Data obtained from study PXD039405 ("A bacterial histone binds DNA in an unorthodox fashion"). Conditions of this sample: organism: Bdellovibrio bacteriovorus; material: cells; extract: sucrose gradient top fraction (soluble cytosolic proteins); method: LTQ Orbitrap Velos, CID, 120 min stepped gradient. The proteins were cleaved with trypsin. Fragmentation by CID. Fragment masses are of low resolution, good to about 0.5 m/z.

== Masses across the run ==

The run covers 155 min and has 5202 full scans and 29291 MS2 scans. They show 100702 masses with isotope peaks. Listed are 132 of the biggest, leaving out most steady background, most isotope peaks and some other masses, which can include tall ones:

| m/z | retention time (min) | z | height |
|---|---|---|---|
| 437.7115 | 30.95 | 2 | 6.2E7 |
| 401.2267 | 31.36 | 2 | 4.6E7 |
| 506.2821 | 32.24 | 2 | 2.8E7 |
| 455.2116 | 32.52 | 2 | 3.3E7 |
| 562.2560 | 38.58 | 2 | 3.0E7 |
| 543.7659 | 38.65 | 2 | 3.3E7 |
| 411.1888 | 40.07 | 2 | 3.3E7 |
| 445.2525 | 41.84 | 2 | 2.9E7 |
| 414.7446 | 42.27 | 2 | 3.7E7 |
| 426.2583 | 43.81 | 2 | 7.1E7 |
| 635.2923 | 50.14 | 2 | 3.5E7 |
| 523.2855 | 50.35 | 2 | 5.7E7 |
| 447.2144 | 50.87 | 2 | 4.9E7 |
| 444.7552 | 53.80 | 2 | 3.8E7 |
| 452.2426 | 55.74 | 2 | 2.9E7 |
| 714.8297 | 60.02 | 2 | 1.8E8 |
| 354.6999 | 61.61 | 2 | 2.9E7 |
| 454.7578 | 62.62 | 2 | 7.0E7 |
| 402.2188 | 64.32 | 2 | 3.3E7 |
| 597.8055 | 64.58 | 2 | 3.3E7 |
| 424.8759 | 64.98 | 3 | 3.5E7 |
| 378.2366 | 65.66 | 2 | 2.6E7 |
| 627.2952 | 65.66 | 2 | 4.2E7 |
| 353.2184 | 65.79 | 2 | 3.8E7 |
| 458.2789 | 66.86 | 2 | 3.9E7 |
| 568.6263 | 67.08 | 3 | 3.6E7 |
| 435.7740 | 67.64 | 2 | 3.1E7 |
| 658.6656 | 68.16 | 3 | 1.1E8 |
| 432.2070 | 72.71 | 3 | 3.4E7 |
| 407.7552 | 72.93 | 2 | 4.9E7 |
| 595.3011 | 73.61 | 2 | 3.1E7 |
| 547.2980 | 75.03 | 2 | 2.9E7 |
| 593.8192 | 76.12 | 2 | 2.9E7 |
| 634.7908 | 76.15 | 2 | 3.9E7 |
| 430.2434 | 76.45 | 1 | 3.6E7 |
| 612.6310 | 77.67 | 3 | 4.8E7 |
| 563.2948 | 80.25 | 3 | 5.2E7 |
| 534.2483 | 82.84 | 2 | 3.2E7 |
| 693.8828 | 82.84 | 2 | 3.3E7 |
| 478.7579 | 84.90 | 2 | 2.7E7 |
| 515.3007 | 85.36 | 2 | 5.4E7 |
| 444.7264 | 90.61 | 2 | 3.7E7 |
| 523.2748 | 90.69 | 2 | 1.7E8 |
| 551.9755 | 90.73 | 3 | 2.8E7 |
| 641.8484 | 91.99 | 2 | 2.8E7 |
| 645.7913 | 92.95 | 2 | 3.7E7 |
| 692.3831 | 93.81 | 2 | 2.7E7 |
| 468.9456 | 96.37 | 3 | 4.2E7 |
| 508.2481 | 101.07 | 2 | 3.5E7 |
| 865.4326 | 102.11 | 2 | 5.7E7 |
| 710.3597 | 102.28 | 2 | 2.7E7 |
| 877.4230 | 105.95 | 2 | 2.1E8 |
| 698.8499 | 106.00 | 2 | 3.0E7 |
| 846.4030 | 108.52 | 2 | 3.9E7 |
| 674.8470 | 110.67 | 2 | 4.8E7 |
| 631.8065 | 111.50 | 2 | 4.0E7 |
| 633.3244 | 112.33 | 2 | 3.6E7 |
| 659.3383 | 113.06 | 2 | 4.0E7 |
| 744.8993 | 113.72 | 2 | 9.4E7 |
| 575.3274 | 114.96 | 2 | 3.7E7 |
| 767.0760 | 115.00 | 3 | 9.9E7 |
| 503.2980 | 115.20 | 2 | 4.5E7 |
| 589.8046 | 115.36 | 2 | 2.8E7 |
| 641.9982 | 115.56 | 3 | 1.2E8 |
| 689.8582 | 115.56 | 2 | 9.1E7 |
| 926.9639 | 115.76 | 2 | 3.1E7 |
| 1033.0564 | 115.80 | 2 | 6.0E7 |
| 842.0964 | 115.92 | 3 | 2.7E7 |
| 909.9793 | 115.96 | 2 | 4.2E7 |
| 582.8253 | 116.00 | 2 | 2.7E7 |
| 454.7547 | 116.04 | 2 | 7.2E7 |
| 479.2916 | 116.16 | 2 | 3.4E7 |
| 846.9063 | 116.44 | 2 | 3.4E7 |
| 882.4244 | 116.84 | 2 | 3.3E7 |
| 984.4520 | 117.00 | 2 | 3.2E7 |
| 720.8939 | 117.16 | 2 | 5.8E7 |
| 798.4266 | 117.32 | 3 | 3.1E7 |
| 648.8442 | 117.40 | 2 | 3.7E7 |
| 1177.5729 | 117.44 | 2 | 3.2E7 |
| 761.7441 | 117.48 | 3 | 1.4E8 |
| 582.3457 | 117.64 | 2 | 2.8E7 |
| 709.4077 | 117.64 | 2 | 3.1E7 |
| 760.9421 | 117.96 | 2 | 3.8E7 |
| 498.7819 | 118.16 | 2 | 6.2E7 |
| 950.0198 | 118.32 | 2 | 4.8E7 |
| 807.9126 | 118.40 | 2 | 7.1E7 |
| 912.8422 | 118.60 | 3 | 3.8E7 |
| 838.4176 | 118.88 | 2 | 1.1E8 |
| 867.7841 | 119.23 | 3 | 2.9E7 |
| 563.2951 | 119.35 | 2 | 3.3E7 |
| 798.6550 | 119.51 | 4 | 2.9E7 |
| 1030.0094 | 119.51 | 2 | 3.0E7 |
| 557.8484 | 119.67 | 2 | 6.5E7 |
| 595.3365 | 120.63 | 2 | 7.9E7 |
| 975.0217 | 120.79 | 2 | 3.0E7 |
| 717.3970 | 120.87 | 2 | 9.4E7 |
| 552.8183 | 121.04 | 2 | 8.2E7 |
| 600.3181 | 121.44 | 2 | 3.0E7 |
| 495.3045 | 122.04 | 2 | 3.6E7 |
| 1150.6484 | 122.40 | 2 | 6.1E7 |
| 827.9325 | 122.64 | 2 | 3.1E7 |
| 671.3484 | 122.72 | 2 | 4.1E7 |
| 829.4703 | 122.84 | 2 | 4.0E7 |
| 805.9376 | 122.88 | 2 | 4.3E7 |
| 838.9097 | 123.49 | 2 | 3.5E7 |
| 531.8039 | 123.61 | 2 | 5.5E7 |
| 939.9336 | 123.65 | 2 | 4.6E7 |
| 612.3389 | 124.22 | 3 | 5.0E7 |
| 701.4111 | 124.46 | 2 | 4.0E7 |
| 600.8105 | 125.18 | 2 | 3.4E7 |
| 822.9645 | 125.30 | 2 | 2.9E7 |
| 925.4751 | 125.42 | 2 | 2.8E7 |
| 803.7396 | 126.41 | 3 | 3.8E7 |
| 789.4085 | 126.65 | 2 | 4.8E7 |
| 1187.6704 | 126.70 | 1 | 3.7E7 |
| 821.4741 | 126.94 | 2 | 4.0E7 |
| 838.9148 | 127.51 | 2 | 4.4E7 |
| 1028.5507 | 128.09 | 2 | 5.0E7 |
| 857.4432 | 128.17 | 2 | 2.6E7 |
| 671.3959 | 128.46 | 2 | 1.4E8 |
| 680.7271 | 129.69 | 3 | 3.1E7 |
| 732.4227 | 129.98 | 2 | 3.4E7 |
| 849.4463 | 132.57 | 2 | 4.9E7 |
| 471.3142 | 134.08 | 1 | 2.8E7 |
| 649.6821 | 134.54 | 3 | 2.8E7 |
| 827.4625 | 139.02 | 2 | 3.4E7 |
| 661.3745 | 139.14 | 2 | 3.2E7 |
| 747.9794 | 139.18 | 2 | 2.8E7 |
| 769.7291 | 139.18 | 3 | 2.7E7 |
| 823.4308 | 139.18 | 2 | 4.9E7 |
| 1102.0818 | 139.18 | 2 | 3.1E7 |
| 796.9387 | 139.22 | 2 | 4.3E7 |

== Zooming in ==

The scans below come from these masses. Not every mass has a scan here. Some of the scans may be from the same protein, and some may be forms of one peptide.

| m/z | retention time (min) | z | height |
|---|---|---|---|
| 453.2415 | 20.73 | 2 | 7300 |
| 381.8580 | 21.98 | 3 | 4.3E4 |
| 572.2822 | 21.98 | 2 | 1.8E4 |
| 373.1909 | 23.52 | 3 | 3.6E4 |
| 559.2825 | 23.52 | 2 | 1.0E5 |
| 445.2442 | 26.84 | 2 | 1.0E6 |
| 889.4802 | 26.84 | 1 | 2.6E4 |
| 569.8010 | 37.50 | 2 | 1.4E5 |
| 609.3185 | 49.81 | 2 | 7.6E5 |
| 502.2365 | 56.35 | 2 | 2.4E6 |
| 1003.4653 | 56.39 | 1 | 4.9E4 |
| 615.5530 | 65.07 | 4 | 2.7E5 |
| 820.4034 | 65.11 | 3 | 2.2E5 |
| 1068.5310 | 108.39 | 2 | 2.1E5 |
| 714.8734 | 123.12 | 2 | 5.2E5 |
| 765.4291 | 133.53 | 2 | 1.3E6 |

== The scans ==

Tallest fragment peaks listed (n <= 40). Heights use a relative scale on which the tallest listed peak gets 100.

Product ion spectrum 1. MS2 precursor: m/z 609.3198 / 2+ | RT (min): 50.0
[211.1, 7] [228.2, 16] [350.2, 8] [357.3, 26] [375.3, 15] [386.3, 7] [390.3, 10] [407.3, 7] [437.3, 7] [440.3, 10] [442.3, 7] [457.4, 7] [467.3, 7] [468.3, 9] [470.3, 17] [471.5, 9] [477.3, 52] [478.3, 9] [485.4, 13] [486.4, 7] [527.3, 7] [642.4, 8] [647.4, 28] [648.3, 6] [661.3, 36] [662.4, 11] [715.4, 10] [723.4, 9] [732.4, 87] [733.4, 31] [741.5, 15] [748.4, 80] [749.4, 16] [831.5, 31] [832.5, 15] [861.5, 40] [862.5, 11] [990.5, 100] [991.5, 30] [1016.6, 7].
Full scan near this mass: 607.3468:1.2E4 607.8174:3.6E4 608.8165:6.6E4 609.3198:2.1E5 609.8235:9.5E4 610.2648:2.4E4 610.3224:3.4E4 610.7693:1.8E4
Potential peptides:
1. VQEITAVSNEK, secure, 99%
Assignments:
390.3,y3
477.3,y4
647.4,y6
748.4,y7
861.5,y8
990.5,y9
228.2,b2
357.3,b3
470.3,b4
642.4,b6
741.5,b7
211.1,b2-NH3
723.4,b7-H2O
442.3,a4
478.3,y4 iso1
648.3,y6 iso1
749.4,y7 iso1
862.5,y8 iso1
991.5,y9 iso1

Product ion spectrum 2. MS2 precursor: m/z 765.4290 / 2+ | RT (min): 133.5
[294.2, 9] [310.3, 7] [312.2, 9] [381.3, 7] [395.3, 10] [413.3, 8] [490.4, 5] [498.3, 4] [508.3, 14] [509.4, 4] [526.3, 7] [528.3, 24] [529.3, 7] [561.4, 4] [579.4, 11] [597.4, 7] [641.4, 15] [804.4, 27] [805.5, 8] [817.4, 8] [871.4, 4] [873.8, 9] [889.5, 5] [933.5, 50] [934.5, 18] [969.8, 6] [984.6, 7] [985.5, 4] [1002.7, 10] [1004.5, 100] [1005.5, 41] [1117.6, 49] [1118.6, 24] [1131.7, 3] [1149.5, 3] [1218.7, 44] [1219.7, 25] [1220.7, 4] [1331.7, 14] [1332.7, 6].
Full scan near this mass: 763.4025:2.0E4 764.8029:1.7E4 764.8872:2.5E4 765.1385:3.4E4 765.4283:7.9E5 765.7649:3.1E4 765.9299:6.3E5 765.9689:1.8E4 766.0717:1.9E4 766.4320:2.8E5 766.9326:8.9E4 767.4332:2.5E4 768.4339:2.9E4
Potential peptides: unidentified

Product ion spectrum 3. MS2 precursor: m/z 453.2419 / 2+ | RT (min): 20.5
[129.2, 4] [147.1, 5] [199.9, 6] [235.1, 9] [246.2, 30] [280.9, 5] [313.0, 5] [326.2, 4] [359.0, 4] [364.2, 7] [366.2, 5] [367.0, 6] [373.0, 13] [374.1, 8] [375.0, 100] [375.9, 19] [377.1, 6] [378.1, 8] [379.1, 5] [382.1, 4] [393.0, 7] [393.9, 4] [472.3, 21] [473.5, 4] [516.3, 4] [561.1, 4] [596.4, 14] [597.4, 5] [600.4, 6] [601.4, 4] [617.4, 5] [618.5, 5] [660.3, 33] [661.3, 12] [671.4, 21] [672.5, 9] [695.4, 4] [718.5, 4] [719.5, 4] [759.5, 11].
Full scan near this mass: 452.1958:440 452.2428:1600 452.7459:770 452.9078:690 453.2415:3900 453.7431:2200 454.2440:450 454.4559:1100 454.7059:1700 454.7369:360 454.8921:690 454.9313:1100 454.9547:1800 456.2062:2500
Potential peptides:
1. SM[+15.9949]AKPEVK, secure, 99%
Assignments:
147.1,y1
246.2,y2
472.3,y4
600.4,y5
671.4,y6
235.1,b2
660.3,b6
759.5,b7
129.2,y1-H2O
473.5,y4 iso1
661.3,b6 iso1
672.5,y6 iso1

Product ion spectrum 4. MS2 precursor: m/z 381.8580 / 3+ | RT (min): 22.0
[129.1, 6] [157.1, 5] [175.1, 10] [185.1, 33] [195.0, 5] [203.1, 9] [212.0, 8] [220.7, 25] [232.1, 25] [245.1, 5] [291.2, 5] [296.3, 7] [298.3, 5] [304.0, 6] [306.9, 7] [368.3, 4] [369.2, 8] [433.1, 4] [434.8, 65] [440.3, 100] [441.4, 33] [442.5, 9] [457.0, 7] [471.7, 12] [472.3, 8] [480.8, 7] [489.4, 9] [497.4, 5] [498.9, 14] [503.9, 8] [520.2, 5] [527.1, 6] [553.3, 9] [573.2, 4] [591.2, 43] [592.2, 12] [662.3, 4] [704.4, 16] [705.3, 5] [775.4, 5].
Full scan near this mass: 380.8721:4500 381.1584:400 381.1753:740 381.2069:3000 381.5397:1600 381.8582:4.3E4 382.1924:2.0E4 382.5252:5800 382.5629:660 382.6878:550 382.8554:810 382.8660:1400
Potential peptides:
1. M[+15.9949]KDEAIAHGR, secure, 99%
Assignments:
175.1,y1
232.1,y2
369.2,y3
440.3,y4
220.7,y4++
553.3,y5
434.8,y8++
498.9,y9++
520.2,b4
591.2,b5
296.3,b5++
704.4,b6
775.4,b7
457.0,b8++
157.1,y1-H2O
368.3,y7-H2O++
573.2,b5-H2O
185.1,y5+++ or y3++
441.4,y4 iso1
592.2,b5 iso1
705.3,b6 iso1

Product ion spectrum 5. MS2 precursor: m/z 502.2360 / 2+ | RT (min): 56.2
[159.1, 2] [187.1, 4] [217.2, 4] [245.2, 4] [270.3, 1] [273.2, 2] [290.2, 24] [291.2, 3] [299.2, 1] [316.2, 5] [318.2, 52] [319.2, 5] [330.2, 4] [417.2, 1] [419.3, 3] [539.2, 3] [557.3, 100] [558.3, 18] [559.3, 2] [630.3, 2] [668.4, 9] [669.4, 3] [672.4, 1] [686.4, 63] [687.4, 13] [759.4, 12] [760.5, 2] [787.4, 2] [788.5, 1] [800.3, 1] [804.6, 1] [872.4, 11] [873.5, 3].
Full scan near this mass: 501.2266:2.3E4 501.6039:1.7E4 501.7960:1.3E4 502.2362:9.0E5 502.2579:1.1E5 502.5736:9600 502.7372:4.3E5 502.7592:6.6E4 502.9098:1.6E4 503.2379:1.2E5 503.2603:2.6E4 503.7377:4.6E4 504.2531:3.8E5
Potential peptides:
1. MWEPGAQGK, secure, 99%
Assignments:
557.3,y6
686.4,y7
872.4,y8
318.2,b2
672.4,b6
800.3,b7
187.1,y2-NH3
539.2,y6-H2O
668.4,y7-H2O
290.2,a2
419.3,a3
159.1,imm W
558.3,y6 iso1
687.4,y7 iso1
873.5,y8 iso1

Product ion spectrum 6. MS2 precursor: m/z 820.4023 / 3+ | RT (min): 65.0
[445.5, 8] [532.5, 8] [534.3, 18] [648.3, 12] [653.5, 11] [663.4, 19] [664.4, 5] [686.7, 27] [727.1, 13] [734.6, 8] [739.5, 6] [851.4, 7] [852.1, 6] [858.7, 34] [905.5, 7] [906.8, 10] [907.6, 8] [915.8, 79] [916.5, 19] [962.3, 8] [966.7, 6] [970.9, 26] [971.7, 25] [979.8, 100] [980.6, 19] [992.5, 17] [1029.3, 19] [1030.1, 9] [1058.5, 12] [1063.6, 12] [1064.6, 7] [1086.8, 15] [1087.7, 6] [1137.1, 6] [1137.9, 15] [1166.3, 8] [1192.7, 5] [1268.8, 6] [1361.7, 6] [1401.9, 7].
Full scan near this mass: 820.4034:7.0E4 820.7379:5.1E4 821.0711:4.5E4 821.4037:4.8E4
Potential peptides:
1. GETDVQNASRPIQASEIEAC[+57.0215]RK, secure, 99%
Assignments:
534.3,y4
663.4,y5
905.5,y7
992.5,y8
1063.6,y9
532.5,y9++
1401.9,y12
858.7,y15++
915.8,y16++
979.8,y17++
1029.3,y18++
686.7,y18+++
1086.8,y19++
1137.1,y20++
1058.5,b10
1268.8,b12
734.6,b14++
1192.7,y21-H2O++
664.4,y5 iso1
1064.6,y9 iso1

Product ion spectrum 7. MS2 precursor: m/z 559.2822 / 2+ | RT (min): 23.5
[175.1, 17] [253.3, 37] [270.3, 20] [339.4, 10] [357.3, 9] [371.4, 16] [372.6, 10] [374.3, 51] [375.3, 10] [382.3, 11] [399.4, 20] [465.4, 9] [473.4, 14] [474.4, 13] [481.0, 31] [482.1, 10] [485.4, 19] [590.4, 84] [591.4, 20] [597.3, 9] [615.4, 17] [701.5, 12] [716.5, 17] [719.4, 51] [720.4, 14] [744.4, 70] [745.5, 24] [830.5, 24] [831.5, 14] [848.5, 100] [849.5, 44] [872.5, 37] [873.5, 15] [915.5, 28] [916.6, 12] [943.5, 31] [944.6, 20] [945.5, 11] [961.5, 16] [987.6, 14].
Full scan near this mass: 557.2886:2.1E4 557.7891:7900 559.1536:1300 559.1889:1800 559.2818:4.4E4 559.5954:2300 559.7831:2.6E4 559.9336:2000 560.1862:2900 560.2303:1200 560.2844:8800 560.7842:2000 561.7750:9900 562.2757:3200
Potential peptides:
1. LREESEQAR, secure, 99%
Assignments:
175.1,y1
374.3,y3
590.4,y5
719.4,y6
848.5,y7
270.3,b2
399.4,b3
615.4,b5
744.4,b6
872.5,b7
943.5,b8
357.3,y3-NH3
830.5,y7-H2O
987.6,y8-NH3
253.3,b2-NH3
382.3,b3-NH3
597.3,b5-H2O
371.4,a3
716.5,a6
915.5,a8
375.3,y3 iso1
591.4,y5 iso1
720.4,y6 iso1
745.5,b6 iso1
831.5,y7-H2O iso1
849.5,y7 iso1
873.5,b7 iso1
944.6,b8 iso1

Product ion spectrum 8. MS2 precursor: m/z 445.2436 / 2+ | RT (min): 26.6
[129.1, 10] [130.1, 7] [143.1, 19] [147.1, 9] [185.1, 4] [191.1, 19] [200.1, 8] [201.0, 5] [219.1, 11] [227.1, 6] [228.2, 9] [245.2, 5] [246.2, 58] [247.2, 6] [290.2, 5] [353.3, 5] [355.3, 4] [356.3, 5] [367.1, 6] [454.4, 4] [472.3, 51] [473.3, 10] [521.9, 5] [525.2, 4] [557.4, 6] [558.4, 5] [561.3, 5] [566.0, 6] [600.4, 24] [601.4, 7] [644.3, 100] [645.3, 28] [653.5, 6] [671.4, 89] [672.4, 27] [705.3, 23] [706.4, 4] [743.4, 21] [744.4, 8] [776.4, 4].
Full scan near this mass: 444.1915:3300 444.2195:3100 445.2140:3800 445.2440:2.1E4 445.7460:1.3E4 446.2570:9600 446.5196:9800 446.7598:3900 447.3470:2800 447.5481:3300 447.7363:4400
Relative to scan 3, this peptide measures about 16.00 Da lighter. The peaks in common include that scan's y1, y2, y4, y5 and y6. Moved by the same mass: scan 3's b2 to 219.1, b6 to 644.3, b7 to 743.4.
Potential peptides:
1. SMAKPEVK, secure, 99%
Assignments:
147.1,y1
246.2,y2
472.3,y4
600.4,y5
671.4,y6
219.1,b2
290.2,b3
644.3,b6
743.4,b7
129.1,y1-H2O
228.2,y2-H2O
454.4,y4-H2O
653.5,y6-H2O
191.1,a2
473.3,y4 iso1
601.4,y5 iso1
645.3,b6 iso1
672.4,y6 iso1
744.4,b7 iso1

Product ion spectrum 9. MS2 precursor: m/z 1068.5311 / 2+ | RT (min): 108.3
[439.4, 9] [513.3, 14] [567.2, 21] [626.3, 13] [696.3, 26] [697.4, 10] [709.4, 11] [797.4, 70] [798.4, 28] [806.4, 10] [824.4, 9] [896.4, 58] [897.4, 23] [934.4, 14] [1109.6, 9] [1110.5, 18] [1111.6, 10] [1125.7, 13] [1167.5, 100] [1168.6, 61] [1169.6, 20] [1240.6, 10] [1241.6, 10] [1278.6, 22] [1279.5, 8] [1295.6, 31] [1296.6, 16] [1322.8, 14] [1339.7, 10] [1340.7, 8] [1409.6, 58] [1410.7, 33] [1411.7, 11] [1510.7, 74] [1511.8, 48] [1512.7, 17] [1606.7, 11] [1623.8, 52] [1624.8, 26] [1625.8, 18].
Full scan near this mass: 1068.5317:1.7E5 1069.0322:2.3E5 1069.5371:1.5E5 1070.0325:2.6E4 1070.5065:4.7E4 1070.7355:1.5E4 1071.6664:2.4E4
Potential peptides:
1. IGDQVLTNQGVDVTEQYTR, secure, 99%
Assignments:
439.4,y3
567.2,y4
696.3,y5
797.4,y6
896.4,y7
1110.5,y9
1167.5,y10
1295.6,y11
1409.6,y12
1510.7,y13
1623.8,y14
513.3,b5
626.3,b6
1125.7,b11
1240.6,b12
1339.7,b13
1278.6,y11-NH3
1606.7,y14-NH3
709.4,b7-H2O
824.4,b8-NH3
697.4,y5 iso1
798.4,y6 iso1
897.4,y7 iso1
1111.6,y9 iso1
1168.6,y10 iso1
1241.6,b12 iso1
1279.5,y11-NH3 iso1
1296.6,y11 iso1
1340.7,b13 iso1
1410.7,y12 iso1
1511.8,y13 iso1
1624.8,y14 iso1

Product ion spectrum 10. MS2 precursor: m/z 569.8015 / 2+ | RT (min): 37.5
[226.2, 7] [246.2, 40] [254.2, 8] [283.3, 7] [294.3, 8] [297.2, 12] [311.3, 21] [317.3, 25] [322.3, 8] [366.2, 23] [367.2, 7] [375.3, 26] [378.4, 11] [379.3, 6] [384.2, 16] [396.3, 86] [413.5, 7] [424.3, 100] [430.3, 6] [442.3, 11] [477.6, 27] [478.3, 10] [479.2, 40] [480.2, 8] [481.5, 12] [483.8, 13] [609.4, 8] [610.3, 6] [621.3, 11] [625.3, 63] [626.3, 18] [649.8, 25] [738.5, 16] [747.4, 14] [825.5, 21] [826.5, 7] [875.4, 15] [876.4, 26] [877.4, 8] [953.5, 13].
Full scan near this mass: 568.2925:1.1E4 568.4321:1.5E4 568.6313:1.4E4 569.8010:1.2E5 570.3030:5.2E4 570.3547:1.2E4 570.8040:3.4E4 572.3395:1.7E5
Potential peptides:
1. QGQSLLHEAR, secure, 99%
Assignments:
246.2,y2
375.3,y3
625.3,y5
738.5,y6
825.5,y7
413.5,y7++
953.5,y8
477.6,y8++
297.2,b3-NH3
384.2,b4-NH3
609.4,b6-H2O
747.4,b7-NH3
875.4,b8-H2O
876.4,b8-NH3
626.3,y5 iso1
826.5,y7 iso1
877.4,b8-NH3 iso1

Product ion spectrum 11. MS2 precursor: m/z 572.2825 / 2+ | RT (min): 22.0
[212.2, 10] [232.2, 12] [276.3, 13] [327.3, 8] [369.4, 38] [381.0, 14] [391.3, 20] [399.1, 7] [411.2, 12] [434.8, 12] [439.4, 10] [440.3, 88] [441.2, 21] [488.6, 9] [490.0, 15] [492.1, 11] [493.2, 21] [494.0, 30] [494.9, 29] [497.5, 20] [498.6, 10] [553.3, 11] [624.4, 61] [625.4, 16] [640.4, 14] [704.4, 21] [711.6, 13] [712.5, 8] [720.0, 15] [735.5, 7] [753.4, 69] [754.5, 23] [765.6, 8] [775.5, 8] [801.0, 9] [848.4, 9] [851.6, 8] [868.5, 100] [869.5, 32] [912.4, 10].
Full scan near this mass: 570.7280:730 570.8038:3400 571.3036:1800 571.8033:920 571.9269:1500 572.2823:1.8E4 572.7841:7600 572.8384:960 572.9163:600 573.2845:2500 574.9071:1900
Same neutral mass as scan 4, at another charge and at about the same time. Recurring here: that scan's b6, b7, y2, y3, y4, y5 and y8++.
Potential peptides:
1. M[+15.9949]KDEAIAHGR, secure, 99%
Assignments:
232.2,y2
369.4,y3
440.3,y4
553.3,y5
624.4,y6
753.4,y7
868.5,y8
434.8,y8++
276.3,b2
391.3,b3
704.4,b6
775.5,b7
912.4,b8
735.5,y7-H2O
851.6,y8-NH3
441.2,y4 iso1
625.4,y6 iso1
754.5,y7 iso1
869.5,y8 iso1

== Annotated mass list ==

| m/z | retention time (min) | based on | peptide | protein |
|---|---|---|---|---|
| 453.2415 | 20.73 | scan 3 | SM[+15.9949]AKPEVK | pstS |
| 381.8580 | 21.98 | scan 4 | M[+15.9949]KDEAIAHGR | Large Ala/Glu-rich protein (Q6MNR9) |
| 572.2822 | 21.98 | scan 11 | M[+15.9949]KDEAIAHGR | Large Ala/Glu-rich protein (Q6MNR9) |
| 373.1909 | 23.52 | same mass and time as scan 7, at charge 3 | LREESEQAR | Large Ala/Glu-rich protein (Q6MNR9) |
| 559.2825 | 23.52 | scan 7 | LREESEQAR | Large Ala/Glu-rich protein (Q6MNR9) |
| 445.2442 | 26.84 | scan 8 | SMAKPEVK | pstS |
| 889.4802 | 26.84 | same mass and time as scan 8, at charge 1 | SMAKPEVK | pstS |
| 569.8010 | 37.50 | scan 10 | QGQSLLHEAR | Large Ala/Glu-rich protein (Q6MNR9) |
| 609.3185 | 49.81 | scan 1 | VQEITAVSNEK | Large Ala/Glu-rich protein (Q6MNR9) |
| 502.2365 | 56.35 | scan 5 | MWEPGAQGK | pstS |
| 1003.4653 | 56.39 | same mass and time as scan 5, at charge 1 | MWEPGAQGK | pstS |
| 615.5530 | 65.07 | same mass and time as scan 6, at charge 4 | GETDVQNASRPIQASEIEAC[+57.0215]RK | pstS |
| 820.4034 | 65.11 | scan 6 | GETDVQNASRPIQASEIEAC[+57.0215]RK | pstS |
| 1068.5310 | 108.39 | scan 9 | IGDQVLTNQGVDVTEQYTR | Putative Purine nucleoside phosphorylase (Q6MRE7) |
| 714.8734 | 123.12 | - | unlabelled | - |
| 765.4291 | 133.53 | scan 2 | unlabelled | - |

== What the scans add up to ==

- Scans 1, 4, 7, 10 and 11: 4 peptides of Large Ala/Glu-rich protein (Bd1169, Q6MNR9). These scans cover residues 211-220, 259-268, 344-352 and 388-398 of its 794 residues.
- Scans 3, 5, 6 and 8: 3 peptides of Phosphate-binding protein (pstS, Q6MMH3). These scans cover residues 71-92, 129-137 and 263-270 of its 333 residues.